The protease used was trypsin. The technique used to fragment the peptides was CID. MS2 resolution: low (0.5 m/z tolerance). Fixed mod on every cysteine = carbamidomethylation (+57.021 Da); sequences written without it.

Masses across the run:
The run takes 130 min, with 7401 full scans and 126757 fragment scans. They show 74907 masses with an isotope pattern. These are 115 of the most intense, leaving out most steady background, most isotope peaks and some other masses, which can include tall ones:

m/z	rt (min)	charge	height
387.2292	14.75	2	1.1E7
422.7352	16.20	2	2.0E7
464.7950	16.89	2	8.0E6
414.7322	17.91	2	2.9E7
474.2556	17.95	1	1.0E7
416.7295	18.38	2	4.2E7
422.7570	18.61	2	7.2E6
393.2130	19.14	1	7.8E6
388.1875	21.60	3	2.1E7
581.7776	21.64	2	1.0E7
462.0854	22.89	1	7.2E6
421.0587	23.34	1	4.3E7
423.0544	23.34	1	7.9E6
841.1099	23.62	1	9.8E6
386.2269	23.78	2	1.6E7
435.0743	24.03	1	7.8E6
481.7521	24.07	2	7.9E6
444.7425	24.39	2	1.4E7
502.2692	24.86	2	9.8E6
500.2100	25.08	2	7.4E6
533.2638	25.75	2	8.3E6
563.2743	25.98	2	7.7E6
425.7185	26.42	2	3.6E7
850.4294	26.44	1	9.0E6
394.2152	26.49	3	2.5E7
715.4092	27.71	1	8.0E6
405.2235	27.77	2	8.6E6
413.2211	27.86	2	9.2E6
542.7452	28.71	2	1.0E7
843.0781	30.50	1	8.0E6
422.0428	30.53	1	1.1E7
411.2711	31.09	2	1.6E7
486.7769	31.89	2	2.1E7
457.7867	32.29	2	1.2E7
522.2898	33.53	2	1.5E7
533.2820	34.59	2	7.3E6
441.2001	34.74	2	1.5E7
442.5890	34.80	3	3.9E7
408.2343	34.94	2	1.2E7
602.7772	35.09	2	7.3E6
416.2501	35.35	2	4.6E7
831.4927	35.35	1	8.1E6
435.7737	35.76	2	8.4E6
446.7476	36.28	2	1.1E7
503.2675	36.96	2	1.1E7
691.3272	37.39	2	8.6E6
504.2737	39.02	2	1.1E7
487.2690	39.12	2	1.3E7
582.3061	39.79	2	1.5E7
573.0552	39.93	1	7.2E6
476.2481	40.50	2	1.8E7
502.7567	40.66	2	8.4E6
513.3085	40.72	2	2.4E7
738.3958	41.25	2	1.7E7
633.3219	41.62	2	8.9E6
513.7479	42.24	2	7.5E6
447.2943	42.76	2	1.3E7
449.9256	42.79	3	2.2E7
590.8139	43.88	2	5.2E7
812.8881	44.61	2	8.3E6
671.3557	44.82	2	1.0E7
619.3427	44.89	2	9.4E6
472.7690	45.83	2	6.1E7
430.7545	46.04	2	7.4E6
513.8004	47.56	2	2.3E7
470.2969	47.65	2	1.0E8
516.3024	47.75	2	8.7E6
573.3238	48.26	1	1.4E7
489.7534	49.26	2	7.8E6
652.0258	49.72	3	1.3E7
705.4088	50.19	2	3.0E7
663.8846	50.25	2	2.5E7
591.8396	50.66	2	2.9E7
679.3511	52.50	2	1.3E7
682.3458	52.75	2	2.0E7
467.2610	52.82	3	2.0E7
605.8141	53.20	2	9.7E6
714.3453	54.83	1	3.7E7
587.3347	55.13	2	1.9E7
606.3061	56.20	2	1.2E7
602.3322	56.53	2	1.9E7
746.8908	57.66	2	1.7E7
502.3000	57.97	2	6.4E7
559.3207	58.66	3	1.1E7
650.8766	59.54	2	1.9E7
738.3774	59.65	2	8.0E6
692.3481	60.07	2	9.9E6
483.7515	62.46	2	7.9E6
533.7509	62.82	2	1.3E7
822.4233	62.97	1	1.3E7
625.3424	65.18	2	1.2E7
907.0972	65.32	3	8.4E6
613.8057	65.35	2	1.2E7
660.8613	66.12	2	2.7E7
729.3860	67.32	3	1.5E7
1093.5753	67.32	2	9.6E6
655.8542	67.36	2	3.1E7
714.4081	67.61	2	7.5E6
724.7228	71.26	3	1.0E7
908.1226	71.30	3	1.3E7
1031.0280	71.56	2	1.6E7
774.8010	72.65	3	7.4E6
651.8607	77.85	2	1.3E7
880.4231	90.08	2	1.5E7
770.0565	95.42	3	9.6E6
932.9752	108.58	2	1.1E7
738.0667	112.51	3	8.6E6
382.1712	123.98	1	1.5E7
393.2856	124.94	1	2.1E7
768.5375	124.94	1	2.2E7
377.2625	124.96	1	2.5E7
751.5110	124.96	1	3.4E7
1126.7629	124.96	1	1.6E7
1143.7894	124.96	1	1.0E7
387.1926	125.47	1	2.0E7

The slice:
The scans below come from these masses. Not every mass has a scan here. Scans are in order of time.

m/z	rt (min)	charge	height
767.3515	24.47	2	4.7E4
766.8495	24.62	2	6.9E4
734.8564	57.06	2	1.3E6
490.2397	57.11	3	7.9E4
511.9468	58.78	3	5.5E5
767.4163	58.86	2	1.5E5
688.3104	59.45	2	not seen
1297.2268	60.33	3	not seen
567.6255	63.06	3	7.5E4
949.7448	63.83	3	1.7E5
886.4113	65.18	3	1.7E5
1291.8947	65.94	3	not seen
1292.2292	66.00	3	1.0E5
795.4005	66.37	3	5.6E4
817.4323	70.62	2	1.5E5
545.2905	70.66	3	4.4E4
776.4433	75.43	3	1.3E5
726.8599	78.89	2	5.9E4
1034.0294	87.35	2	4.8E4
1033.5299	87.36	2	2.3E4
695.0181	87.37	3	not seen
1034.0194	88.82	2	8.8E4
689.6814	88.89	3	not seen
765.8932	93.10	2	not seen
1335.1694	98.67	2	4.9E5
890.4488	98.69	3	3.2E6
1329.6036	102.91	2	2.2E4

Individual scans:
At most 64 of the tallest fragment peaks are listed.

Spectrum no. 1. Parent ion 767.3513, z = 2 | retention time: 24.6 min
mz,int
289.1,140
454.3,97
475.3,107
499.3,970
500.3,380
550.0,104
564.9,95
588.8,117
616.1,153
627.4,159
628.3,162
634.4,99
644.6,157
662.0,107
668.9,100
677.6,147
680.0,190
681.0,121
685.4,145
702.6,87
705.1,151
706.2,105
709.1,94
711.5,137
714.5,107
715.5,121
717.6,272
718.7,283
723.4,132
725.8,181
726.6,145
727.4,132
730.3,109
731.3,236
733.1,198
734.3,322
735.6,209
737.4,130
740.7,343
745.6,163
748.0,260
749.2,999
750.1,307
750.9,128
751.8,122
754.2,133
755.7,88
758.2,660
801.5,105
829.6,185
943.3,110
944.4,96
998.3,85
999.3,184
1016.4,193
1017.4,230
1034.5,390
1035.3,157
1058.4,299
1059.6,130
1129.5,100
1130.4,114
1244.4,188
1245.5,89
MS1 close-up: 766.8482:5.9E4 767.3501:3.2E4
Best match: SSAGTADDNSGAPLGGR isolated at M+1
Chance of being right: 99%
Annotated peaks:
289.1  y3
475.3  b6
499.3  y5
500.3  y5 isotope
627.4  y7
680.0  y15²⁺
714.5  y8 or y16-H2O²⁺
723.4  y16²⁺
758.2  prec-H2O²⁺
943.3  y10
1016.4  b12-H2O
1017.4  b12-NH3
1034.5  b12
1035.3  b12 isotope
1058.4  y11
1059.6  y11 isotope
1129.5  y12
1244.4  b14
1245.5  b14 isotope

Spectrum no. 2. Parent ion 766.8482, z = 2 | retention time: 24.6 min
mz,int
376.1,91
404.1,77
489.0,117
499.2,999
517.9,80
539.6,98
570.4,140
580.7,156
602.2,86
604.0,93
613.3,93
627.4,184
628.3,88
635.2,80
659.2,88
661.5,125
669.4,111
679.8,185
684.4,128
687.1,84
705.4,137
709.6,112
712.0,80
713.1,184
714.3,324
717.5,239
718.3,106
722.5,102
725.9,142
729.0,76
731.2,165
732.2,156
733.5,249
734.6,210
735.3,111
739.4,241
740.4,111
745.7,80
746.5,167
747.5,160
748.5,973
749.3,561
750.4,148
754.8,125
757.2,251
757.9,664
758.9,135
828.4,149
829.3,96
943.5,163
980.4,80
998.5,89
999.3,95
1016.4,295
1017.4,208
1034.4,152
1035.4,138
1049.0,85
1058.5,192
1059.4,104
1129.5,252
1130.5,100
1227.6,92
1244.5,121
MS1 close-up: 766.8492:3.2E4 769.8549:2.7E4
Best match: SSAGTADDNSGAPLGGR
Chance of being right: 99%
Annotated peaks:
404.1  b5
499.2  y5
570.4  y6
627.4  y7
628.3  y7 isotope
679.8  y15²⁺
705.4  b8
714.3  y8
757.9  prec-H2O²⁺
828.4  y9
829.3  y9 isotope
943.5  y10
1016.4  b12-H2O
1034.4  b12
1058.5  y11
1059.4  y11 isotope
1129.5  y12
1130.5  y12 isotope
1244.5  b14

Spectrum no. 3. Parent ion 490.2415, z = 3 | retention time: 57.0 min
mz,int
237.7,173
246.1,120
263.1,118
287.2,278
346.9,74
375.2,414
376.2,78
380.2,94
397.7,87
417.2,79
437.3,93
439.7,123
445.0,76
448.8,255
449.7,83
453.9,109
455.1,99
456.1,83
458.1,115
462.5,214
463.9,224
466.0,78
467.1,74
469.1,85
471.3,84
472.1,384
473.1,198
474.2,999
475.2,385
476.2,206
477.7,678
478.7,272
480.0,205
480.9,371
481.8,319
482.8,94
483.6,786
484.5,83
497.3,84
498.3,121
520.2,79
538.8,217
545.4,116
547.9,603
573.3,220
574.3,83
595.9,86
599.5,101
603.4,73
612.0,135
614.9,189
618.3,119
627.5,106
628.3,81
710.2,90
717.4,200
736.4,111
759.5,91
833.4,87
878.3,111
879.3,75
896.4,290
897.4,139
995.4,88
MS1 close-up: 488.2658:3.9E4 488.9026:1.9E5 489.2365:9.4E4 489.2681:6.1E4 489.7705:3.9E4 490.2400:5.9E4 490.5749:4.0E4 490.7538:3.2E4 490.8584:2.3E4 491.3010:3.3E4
Best match: EAFQSFGEVVEAR
Chance of being right: 99%
Annotated peaks:
246.1  y2
287.2  y5²⁺
346.9  b6-H2O²⁺
375.2  y3
376.2  y3 isotope
380.2  y7²⁺
439.7  b8-H2O²⁺
448.8  b8²⁺
453.9  y8²⁺
474.2  y4
475.2  y4 isotope
497.3  y9²⁺
498.3  b9²⁺
538.8  b10-H2O²⁺
547.9  b10²⁺
573.3  y5
574.3  y5 isotope
603.4  b11-H2O²⁺
710.2  b6
759.5  y7
878.3  b8-H2O
896.4  b8
897.4  b8 isotope
995.4  b9

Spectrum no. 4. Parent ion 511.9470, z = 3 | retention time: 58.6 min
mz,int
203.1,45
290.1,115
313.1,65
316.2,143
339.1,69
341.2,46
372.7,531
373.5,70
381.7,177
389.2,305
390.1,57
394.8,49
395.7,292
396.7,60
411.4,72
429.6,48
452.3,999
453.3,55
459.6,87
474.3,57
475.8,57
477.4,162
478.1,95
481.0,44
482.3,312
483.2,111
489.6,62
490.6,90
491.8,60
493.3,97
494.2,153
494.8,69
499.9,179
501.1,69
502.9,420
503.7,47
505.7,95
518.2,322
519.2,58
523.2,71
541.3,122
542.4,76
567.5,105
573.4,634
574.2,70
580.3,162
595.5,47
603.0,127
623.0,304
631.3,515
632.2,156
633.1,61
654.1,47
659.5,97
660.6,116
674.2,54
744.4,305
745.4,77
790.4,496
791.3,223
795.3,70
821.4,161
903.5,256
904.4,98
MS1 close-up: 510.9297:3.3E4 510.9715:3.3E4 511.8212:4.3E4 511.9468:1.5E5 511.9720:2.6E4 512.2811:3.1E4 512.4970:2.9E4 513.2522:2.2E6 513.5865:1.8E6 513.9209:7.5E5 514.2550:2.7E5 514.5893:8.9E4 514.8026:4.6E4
Best match: HDVVEPILLEVDR
Chance of being right: 99%
Annotated peaks:
290.1  y2
316.2  y5²⁺
339.1  b6²⁺
372.7  y6²⁺
389.2  y3
390.1  y3 isotope
395.7  b7²⁺
452.3  b8²⁺
478.1  y8²⁺
499.9  b9-H2O²⁺
518.2  y4
519.2  y4 isotope
573.4  b10²⁺
580.3  b5
623.0  b11²⁺
631.3  y5
632.2  y5 isotope
744.4  y6
745.4  y6 isotope
790.4  b7
791.3  b7 isotope
903.5  b8
904.4  b8 isotope

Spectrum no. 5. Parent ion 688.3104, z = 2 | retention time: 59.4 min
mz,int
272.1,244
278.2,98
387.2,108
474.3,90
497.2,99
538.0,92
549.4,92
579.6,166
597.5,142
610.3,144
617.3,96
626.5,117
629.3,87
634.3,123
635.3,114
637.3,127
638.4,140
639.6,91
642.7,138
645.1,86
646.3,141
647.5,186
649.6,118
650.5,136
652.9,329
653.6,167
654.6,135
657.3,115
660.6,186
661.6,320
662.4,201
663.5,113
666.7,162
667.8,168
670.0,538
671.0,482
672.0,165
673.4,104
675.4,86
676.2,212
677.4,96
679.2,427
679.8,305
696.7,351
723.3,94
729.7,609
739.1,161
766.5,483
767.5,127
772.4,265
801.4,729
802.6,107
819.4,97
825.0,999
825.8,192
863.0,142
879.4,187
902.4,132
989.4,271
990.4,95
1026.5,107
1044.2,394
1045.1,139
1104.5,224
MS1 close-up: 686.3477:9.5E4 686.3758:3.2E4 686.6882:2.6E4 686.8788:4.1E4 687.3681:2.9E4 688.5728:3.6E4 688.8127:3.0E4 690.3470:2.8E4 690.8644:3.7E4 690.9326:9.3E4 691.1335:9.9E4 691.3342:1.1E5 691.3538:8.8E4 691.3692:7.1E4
Best match: DYAFIEYSDPR
Chance of being right: 99%
Annotated peaks:
272.1  y2
387.2  y3
474.3  y4
497.2  b4
549.4  y9²⁺
610.3  b5
637.3  y5
679.2  prec-H2O²⁺
766.5  y6
767.5  y6 isotope
879.4  y7
902.4  b7
989.4  b8
990.4  b8 isotope
1026.5  y8
1104.5  b9

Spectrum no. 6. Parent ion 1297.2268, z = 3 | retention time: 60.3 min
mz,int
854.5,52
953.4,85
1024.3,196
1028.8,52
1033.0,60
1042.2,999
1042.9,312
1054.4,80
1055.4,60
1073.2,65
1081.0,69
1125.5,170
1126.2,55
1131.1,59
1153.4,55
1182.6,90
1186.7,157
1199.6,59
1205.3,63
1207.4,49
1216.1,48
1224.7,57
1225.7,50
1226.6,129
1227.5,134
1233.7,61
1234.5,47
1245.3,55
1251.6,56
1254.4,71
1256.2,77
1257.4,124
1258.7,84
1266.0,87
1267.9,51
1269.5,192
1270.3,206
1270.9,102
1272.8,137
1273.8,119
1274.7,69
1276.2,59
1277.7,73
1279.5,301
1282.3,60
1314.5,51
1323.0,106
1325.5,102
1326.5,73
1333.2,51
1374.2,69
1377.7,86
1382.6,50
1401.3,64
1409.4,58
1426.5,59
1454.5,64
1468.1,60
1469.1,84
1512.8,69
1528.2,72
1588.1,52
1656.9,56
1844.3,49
Best match: KEGEDFQPAADGGVDM(ox)YGYSTETVVTATGNEGEYER isolated at M+1
Chance of being right: 90%
Annotated peaks:
953.4  y8
1024.3  b19²⁺
1054.4  y9
1125.5  y10
1182.6  b22²⁺
1226.6  y11
1227.5  b12-H2O
1323.0  y24²⁺ or b25-H2O²⁺
1325.5  y12
1326.5  y12 isotope
1382.6  b26²⁺
1469.1  b28²⁺
1528.2  y29²⁺

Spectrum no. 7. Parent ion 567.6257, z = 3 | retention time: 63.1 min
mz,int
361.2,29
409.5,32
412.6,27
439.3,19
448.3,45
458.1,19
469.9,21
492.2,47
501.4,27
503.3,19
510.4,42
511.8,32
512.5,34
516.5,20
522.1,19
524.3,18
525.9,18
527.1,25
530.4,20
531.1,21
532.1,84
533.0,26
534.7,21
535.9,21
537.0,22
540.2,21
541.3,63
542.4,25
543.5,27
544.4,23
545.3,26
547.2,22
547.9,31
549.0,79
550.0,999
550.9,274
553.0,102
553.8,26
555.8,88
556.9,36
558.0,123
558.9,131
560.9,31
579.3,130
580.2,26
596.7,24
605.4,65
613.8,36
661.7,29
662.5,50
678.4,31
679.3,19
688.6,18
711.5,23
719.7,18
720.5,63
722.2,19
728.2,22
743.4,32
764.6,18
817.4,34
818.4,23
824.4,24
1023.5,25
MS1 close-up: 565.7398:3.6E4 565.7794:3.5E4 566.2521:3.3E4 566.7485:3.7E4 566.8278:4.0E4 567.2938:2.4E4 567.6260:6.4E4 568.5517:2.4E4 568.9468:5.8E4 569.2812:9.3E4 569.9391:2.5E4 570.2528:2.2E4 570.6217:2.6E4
Best match: QPDQELLAQVSMVSR
Chance of being right: 90%
Annotated peaks:
361.2  y3
492.2  y4
579.3  y5
678.4  y6
824.4  b7
1023.5  b9

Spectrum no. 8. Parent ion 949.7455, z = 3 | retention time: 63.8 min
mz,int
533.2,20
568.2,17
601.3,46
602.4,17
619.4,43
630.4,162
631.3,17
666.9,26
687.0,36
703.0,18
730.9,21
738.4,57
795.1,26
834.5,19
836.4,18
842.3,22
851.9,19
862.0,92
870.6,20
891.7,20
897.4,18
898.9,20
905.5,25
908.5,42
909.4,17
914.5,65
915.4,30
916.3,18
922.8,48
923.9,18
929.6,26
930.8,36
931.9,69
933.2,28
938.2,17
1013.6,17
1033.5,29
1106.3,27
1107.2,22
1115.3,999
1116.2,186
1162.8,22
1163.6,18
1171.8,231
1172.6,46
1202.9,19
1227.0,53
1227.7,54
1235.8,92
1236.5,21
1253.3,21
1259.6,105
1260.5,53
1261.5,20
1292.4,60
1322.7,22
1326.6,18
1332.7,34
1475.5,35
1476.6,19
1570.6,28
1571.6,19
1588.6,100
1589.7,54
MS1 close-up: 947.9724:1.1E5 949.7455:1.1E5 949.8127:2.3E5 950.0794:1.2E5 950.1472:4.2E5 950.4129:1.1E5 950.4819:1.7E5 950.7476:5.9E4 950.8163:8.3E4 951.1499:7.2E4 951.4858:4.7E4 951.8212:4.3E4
Best match: SLAATAADGDDDEGDALPEGACVLDGADR
Chance of being right: 90%
Annotated peaks:
533.2  y5
630.4  y12²⁺
687.0  y13²⁺
738.4  b16²⁺
795.1  b17²⁺
898.9  b19-H2O²⁺
905.5  y8
1033.5  y10
1253.3  y25²⁺
1259.6  y12
1260.5  y12 isotope
1475.5  b16
1476.6  b16 isotope
1588.6  b17
1589.7  b17 isotope

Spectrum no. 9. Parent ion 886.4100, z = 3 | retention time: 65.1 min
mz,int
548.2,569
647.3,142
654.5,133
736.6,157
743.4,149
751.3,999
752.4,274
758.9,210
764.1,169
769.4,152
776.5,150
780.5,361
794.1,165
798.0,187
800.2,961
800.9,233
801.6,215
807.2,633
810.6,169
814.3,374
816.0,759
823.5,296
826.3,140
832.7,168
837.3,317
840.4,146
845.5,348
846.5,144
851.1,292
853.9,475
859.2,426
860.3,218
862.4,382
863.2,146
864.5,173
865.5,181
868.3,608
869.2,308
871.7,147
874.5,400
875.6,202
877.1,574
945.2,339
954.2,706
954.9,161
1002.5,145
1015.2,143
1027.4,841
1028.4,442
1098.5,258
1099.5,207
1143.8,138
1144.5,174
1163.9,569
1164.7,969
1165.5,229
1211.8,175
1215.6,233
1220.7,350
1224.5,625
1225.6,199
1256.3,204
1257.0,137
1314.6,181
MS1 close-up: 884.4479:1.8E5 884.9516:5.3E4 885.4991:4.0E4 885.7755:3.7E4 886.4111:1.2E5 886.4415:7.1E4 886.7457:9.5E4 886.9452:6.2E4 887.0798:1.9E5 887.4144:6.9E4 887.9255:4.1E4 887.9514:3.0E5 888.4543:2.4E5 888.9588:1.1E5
Best match: AYHEQLSVSEITNSAFEPSSMMAK
Chance of being right: 99%
Annotated peaks:
751.3  y7
752.4  y7 isotope
780.5  b14²⁺
816.0  b15²⁺
865.5  y16²⁺
954.2  b17²⁺
1002.5  b18²⁺
1015.2  y19²⁺
1027.4  y9
1028.4  y9 isotope
1098.5  y10
1099.5  y10 isotope
1143.8  y21²⁺
1144.5  b10
1220.7  b22²⁺
1256.3  b23²⁺

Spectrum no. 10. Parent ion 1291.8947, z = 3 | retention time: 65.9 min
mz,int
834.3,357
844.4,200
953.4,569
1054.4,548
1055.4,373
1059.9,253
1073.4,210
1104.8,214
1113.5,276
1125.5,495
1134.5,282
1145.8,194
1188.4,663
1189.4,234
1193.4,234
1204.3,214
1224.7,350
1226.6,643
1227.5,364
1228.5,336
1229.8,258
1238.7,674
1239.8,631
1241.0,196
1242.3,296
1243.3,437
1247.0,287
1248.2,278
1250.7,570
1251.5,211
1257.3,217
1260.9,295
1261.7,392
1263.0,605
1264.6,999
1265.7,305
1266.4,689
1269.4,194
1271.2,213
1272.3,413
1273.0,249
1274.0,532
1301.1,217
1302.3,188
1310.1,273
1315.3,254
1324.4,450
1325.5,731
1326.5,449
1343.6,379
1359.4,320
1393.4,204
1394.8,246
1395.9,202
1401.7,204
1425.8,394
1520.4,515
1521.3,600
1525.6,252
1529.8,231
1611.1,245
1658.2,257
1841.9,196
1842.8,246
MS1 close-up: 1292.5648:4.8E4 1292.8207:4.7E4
Best match: KEGEDFQPAADGGVDMYGYSTETVVTATGNEGEYER isolated at M+1
Chance of being right: 90%
Annotated peaks:
834.3  b7
953.4  y8
1054.4  y9
1055.4  y9 isotope
1059.9  b20²⁺
1073.4  b10
1113.5  y20²⁺
1125.5  y10
1188.4  b11
1189.4  b11 isotope
1226.6  y11
1227.5  y11 isotope
1324.4  b25²⁺
1325.5  y12
1326.5  y12 isotope
1343.6  y25²⁺
1520.4  y29²⁺
1525.6  y14
1611.1  b31²⁺
1658.2  y31²⁺
1842.8  y17

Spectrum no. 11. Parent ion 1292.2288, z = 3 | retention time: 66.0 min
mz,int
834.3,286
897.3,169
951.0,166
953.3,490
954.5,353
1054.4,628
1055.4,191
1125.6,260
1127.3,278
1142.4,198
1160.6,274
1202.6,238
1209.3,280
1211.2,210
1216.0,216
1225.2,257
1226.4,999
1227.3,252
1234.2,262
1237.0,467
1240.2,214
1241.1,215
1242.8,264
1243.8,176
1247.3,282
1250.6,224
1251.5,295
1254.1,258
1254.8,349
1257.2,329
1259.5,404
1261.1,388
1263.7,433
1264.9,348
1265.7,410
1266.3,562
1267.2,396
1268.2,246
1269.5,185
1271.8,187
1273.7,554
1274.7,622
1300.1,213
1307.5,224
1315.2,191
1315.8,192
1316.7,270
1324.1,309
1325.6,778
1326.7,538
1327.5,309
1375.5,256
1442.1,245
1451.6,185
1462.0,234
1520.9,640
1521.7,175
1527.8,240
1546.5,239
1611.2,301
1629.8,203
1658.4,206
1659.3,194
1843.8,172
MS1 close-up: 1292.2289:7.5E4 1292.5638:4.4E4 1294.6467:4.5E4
Best match: KEGEDFQPAADGGVDMYGYSTETVVTATGNEGEYER isolated at M+2
Chance of being right: 60%
Runners-up: anything else - 40%
Annotated peaks:
834.3  b7
953.3  y8
954.5  y8 isotope
1054.4  y9
1055.4  y9 isotope
1125.6  y10
1216.0  b23-H2O²⁺
1225.2  b23²⁺
1226.4  y11
1227.3  y11 isotope
1265.7  b24-H2O²⁺
1274.7  b24²⁺
1307.5  y12-H2O
1324.1  b25²⁺
1325.6  y12
1326.7  y12 isotope
1451.6  b28-H2O²⁺
1546.5  b30²⁺

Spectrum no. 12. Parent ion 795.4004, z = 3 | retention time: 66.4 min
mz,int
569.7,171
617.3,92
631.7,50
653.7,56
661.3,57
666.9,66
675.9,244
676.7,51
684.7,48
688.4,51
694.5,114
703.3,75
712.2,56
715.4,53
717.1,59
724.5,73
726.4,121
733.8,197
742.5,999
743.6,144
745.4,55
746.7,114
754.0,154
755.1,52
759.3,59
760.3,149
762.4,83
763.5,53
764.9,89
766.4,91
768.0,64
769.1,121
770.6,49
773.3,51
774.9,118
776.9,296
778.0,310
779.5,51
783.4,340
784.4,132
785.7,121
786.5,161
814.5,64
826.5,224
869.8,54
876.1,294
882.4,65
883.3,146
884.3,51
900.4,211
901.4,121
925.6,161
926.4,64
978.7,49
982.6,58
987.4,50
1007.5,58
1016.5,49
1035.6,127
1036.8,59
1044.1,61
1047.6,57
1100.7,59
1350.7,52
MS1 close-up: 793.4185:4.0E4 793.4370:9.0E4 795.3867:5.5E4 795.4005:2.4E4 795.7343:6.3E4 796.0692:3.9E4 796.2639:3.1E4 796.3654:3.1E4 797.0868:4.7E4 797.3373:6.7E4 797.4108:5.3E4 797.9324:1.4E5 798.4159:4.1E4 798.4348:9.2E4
Best match: QWGYVVVTTPN(deam)GVLDHEEAIR
Chance of being right: 95%
Annotated peaks:
569.7  y10²⁺
617.3  y5
675.9  y12²⁺
715.4  b6-H2O
726.4  y13²⁺
776.9  y14²⁺
814.5  b7-H2O
826.5  y15²⁺
925.6  y17²⁺
982.6  y8
1016.5  b9-H2O
1035.6  y19²⁺
1350.7  y12

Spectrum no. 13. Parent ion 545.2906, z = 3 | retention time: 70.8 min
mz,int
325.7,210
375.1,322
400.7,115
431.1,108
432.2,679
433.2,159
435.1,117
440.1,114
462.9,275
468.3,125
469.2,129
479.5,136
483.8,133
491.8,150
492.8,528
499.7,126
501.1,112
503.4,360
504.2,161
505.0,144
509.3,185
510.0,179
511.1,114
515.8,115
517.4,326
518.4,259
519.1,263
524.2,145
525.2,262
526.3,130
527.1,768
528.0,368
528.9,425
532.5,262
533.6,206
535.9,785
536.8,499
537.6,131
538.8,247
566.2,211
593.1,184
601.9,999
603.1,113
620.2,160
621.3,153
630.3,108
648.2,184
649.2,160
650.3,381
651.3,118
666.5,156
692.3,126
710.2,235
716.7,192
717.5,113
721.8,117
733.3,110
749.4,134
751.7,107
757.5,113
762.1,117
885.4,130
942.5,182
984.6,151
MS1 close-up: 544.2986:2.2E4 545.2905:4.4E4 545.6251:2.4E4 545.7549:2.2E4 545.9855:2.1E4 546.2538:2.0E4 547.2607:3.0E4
Best match: TIESFPPIVFAGEAR
Chance of being right: 99%
Annotated peaks:
375.1  y3
431.1  b4
432.2  y4
433.2  y4 isotope
492.8  b9²⁺
503.4  y5
528.9  y10²⁺
566.2  b10²⁺
601.9  b11²⁺
630.3  b12²⁺
650.3  y6
651.3  y6 isotope
749.4  y7
885.4  b8
984.6  b9

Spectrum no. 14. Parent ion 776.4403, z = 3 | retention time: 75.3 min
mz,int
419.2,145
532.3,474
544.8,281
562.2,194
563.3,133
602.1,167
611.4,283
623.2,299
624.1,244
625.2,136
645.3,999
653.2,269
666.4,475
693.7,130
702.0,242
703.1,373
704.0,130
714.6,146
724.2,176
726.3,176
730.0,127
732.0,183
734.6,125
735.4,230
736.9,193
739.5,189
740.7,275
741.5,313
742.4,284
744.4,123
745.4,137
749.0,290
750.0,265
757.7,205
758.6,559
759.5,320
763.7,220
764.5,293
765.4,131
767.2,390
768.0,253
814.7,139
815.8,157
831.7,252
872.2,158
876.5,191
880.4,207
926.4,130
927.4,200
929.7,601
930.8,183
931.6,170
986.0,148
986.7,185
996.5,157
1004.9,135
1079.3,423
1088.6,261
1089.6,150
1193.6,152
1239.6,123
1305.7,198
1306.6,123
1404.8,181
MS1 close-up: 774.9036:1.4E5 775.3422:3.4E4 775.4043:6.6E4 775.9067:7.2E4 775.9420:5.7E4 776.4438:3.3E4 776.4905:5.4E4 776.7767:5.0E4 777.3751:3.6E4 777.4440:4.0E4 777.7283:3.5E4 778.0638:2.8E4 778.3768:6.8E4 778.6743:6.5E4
Best match: AVDAIDLNLASRPDPLPLPALR
Chance of being right: 99%
Annotated peaks:
544.8  y10²⁺
611.4  b12-H2O²⁺
623.2  y11²⁺
666.4  y6
702.0  y13²⁺
726.3  b14²⁺
758.6  y14²⁺
815.8  y15²⁺
831.7  b16²⁺
872.2  y16²⁺
876.5  y8
880.4  b17²⁺
929.7  y17²⁺
986.0  y18²⁺
996.5  b10
1079.3  y20²⁺
1088.6  y10
1089.6  y10 isotope
1239.6  b12

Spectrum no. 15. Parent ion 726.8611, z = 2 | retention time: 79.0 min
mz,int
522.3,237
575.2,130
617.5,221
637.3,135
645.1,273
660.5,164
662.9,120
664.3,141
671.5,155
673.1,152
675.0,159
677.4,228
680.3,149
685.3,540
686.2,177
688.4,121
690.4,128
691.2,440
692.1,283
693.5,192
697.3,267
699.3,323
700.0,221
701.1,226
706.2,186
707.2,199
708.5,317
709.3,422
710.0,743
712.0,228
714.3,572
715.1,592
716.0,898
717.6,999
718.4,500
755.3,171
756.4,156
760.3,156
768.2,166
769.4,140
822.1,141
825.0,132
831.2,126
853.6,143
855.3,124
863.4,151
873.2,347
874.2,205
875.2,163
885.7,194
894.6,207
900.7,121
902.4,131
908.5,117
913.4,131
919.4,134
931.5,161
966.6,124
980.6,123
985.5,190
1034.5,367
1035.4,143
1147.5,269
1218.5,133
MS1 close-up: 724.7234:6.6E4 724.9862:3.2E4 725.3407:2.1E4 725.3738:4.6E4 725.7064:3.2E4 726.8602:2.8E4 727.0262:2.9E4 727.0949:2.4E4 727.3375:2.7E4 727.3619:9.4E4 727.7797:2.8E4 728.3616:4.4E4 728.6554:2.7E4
Best match: SFAIDYAYSFLR
Chance of being right: 99%
Annotated peaks:
522.3  y4
685.3  y5
686.2  y5 isotope
697.3  b6
717.6  prec-H2O²⁺
756.4  y6
768.2  b7
902.4  y7-NH3
913.4  b8-H2O
919.4  y7
1034.5  y8
1035.4  y8 isotope
1147.5  y9 or b10-H2O
1218.5  y10

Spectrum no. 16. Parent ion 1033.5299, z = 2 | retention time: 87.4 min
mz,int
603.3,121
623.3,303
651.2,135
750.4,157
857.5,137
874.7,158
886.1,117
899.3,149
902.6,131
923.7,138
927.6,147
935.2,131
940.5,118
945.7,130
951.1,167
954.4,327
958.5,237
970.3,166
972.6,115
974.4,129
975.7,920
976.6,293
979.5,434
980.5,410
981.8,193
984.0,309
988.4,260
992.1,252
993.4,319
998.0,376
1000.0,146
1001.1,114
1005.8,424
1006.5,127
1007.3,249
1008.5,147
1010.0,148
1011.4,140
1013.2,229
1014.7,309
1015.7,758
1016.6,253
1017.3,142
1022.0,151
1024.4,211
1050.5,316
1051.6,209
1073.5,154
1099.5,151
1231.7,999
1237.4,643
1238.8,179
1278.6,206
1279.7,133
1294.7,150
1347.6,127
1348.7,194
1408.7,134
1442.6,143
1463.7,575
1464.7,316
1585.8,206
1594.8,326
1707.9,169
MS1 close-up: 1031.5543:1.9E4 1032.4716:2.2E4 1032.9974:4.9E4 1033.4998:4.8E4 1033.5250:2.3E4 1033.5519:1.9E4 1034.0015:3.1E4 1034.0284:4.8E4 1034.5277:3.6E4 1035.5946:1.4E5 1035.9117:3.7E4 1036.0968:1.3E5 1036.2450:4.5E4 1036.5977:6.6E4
Best match: NMIIMPEMIGSVVGIYNGK
Chance of being right: 99%
Annotated peaks:
603.3  b5
651.2  y6
750.4  y7
993.4  y10
1024.4  prec-H2O²⁺
1073.5  b9
1237.4  y12
1348.7  y13-H2O
1463.7  y14
1464.7  y14 isotope
1585.8  b15
1594.8  y15
1707.9  y16

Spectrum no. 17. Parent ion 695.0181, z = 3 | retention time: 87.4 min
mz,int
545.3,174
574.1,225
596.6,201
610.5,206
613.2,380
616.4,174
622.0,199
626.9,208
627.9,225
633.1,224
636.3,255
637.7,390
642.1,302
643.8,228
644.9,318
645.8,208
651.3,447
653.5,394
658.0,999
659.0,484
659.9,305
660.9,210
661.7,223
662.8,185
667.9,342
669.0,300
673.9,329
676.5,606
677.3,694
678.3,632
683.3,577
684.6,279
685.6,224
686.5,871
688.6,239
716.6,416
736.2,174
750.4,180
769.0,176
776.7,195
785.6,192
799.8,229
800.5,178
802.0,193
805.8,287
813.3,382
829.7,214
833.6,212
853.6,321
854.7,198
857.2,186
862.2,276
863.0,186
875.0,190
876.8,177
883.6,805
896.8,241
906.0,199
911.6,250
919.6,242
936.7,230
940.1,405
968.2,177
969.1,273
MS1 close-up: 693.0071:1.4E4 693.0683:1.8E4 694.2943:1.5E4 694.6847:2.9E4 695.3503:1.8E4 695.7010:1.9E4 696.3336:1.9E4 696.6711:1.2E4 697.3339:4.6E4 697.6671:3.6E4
Best match: NMIIMPEM(ox)IGSVVGIYNGK isolated at M+1
Chance of being right: 25%
Runners-up: anything else - 75%
Annotated peaks:
651.3  y6
716.6  b13²⁺
750.4  y7
940.1  b17²⁺

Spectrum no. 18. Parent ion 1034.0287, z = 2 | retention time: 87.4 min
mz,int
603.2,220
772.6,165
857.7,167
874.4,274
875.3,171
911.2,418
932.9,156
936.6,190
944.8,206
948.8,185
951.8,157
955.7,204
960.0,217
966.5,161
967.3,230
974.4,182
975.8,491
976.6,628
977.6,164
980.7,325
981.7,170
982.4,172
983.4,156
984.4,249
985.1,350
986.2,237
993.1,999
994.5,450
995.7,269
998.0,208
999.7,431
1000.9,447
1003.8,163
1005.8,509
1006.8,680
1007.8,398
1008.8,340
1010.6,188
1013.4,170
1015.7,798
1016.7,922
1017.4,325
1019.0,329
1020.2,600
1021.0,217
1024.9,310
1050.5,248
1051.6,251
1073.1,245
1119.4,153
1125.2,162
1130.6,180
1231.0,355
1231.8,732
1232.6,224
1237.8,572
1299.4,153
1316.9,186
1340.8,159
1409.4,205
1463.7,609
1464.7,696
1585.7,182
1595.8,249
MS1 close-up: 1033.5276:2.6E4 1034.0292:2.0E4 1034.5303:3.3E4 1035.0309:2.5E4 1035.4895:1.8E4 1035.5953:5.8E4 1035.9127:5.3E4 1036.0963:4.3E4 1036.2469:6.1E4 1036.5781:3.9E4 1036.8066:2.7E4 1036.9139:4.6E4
Best match: NMIIMPEMIGSVVGIYNGK isolated at M+1
Chance of being right: 99%
Annotated peaks:
603.2  b5
911.2  y17²⁺
936.6  y9
976.6  y18²⁺
1130.6  b10
1237.8  y12
1299.4  b12-NH3
1463.7  y14
1464.7  y14 isotope
1585.7  b15

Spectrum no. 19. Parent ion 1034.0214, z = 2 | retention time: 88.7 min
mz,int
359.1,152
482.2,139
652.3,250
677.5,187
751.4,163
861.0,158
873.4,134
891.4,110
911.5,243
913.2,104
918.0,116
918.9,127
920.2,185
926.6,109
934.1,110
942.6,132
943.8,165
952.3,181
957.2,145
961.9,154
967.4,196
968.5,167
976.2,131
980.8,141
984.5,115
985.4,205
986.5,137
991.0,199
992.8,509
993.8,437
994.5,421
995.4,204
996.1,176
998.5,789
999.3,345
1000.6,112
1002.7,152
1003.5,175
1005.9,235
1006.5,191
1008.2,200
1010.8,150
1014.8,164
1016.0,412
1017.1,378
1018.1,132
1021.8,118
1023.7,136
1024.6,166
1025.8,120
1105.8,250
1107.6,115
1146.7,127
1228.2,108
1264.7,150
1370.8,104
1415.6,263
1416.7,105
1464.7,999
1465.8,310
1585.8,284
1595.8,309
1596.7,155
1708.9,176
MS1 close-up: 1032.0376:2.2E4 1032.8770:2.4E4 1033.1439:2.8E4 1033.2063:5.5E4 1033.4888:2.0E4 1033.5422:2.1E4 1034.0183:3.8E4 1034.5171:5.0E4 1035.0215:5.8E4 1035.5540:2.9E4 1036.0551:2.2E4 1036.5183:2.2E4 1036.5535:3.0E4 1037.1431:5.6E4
Best match: NMIIMPEMIGSVVGIYN(deam)GK
Chance of being right: 90%
Annotated peaks:
359.1  b3
482.2  y4
652.3  y6
751.4  y7
911.5  y17²⁺
994.5  y10
995.4  y10 isotope
1107.6  y11
1415.6  b13
1416.7  b13 isotope
1464.7  y14
1465.8  y14 isotope
1585.8  b15
1595.8  y15
1596.7  y15 isotope
1708.9  y16

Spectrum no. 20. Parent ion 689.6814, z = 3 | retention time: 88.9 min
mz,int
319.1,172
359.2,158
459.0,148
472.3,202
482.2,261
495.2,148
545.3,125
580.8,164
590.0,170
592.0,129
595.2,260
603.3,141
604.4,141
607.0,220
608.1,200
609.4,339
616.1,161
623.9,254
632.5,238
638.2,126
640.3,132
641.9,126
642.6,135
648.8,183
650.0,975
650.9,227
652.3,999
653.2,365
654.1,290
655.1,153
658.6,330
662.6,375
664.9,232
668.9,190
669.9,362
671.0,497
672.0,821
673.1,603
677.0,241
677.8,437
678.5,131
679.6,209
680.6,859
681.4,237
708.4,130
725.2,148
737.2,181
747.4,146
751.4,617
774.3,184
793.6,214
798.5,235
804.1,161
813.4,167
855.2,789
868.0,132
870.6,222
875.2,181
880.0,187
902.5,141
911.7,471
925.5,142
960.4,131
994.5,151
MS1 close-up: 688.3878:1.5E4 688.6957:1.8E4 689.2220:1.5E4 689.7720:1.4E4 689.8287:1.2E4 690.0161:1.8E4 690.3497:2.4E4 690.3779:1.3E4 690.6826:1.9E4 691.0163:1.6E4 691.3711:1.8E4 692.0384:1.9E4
The same neutral mass as scan 19, in a different charge state and at about the same time. Recurring here: that scan's b3, y4, y6, y7, y10 and y17²⁺.
Best match: NMIIMPEMIGSVVGIYN(deam)GK
Chance of being right: 95%
Annotated peaks:
319.1  y3
359.2  b3
472.3  b4
482.2  y4
595.2  y5
603.3  b5
609.4  b11²⁺
650.0  b12-H2O²⁺
652.3  y6
653.2  y6 isotope
658.6  b12²⁺
708.4  b13²⁺
737.2  b14²⁺
751.4  y7
793.6  b15²⁺
798.5  y15²⁺
855.2  y16²⁺
875.2  b16²⁺
911.7  y17²⁺
960.4  b8
994.5  y10

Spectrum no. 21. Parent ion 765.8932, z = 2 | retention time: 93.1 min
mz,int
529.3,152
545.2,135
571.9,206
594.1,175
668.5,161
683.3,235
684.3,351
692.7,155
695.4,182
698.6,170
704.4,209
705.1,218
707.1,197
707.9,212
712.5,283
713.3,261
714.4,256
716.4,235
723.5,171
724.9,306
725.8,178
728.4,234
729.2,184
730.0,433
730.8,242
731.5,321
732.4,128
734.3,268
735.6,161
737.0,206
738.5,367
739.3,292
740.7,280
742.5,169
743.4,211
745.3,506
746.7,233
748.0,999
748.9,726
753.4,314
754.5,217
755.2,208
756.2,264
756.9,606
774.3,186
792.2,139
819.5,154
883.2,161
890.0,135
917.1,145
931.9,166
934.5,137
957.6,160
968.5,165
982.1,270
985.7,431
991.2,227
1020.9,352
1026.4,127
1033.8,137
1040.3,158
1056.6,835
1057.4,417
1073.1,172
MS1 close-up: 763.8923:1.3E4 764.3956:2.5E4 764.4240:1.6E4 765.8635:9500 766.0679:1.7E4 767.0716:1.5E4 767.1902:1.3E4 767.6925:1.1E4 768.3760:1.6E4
Best match: EQRMGQAQTRTPK
Chance of being right: 25%
Runners-up: anything else - 75%
Annotated peaks:
730.0  y6 or b6
756.9  prec-H2O²⁺

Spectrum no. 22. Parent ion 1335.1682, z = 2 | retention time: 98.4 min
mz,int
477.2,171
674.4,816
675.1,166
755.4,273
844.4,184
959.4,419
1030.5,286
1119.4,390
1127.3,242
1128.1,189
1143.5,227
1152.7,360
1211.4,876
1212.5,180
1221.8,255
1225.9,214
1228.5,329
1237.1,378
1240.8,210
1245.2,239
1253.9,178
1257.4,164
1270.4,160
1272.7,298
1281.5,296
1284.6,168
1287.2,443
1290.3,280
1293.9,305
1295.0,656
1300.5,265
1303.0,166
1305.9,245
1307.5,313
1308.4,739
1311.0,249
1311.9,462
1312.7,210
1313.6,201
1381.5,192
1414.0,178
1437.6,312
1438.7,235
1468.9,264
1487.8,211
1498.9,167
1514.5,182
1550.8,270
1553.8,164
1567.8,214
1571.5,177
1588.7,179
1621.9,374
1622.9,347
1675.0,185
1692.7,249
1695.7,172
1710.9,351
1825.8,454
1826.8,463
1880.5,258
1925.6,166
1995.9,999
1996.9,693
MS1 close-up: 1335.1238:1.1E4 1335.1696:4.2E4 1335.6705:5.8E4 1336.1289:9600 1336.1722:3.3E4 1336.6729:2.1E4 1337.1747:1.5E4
Best match: (ac)-SSSEVACTLAALILHDDGIPITSEK
Chance of being right: 90%
Annotated peaks:
674.4  y6
844.4  y8
959.4  y9
1030.5  b10-H2O
1119.4  b11
1211.4  y11
1212.5  y11 isotope
1437.6  y13
1438.7  y13 isotope
1550.8  y14
1621.9  y15
1622.9  y15 isotope
1692.7  y16 or b16-H2O
1710.9  b16
1825.8  b17
1826.8  b17 isotope
1995.9  b19
1996.9  b19 isotope

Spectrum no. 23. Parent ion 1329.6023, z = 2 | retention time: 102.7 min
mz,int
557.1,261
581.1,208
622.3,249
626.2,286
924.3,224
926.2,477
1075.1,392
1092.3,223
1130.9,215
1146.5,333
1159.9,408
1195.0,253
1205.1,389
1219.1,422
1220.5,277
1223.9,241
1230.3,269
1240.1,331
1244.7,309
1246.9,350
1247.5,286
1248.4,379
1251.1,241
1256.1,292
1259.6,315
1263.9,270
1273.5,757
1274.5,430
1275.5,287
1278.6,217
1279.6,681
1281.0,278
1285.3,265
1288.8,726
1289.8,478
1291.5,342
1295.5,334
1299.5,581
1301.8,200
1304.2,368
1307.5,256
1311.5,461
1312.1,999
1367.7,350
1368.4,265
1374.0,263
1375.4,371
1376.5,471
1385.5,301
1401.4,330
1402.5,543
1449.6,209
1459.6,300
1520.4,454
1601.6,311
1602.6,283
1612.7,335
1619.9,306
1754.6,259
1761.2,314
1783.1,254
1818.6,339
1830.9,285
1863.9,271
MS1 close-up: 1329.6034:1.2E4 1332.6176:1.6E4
Best match: ASIEQWLQTEAQSFDEPSAQMVY
Chance of being right: 50%
Runners-up: anything else - 50%
Annotated peaks:
924.3  y8
1273.5  y11
1274.5  y11 isotope
1367.7  b12-H2O
1385.5  b12
1401.4  y12
1601.6  y14
1602.6  y14 isotope
1619.9  b14
1830.9  y16
1863.9  b16

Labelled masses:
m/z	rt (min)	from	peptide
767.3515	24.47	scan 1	SSAGTADDNSGAPLGGR isolated at M+1
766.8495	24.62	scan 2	SSAGTADDNSGAPLGGR
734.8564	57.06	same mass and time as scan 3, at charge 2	EAFQSFGEVVEAR
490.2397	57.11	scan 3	EAFQSFGEVVEAR
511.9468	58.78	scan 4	HDVVEPILLEVDR
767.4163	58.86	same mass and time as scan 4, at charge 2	HDVVEPILLEVDR
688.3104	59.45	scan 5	DYAFIEYSDPR
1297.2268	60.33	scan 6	KEGEDFQPAADGGVDM(ox)YGYSTETVVTATGNEGEYER isolated at M+1
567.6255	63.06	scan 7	QPDQELLAQVSMVSR
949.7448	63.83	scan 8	SLAATAADGDDDEGDALPEGACVLDGADR
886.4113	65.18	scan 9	AYHEQLSVSEITNSAFEPSSMMAK
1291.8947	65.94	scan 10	KEGEDFQPAADGGVDMYGYSTETVVTATGNEGEYER isolated at M+1
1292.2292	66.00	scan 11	KEGEDFQPAADGGVDMYGYSTETVVTATGNEGEYER isolated at M+2 (uncertain)
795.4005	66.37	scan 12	QWGYVVVTTPN(deam)GVLDHEEAIR
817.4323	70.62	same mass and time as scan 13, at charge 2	TIESFPPIVFAGEAR
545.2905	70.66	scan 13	TIESFPPIVFAGEAR
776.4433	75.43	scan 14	AVDAIDLNLASRPDPLPLPALR
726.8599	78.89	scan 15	SFAIDYAYSFLR
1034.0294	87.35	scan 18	NMIIMPEMIGSVVGIYNGK isolated at M+1
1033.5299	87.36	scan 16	NMIIMPEMIGSVVGIYNGK
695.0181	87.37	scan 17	NMIIMPEM(ox)IGSVVGIYNGK isolated at M+1 (only a guess)
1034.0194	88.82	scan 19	NMIIMPEMIGSVVGIYN(deam)GK
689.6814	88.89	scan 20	NMIIMPEMIGSVVGIYN(deam)GK
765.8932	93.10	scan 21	EQRMGQAQTRTPK (only a guess)
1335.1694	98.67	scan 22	(ac)-SSSEVACTLAALILHDDGIPITSEK
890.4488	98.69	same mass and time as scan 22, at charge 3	(ac)-SSSEVACTLAALILHDDGIPITSEK
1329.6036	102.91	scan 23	ASIEQWLQTEAQSFDEPSAQMVY (uncertain)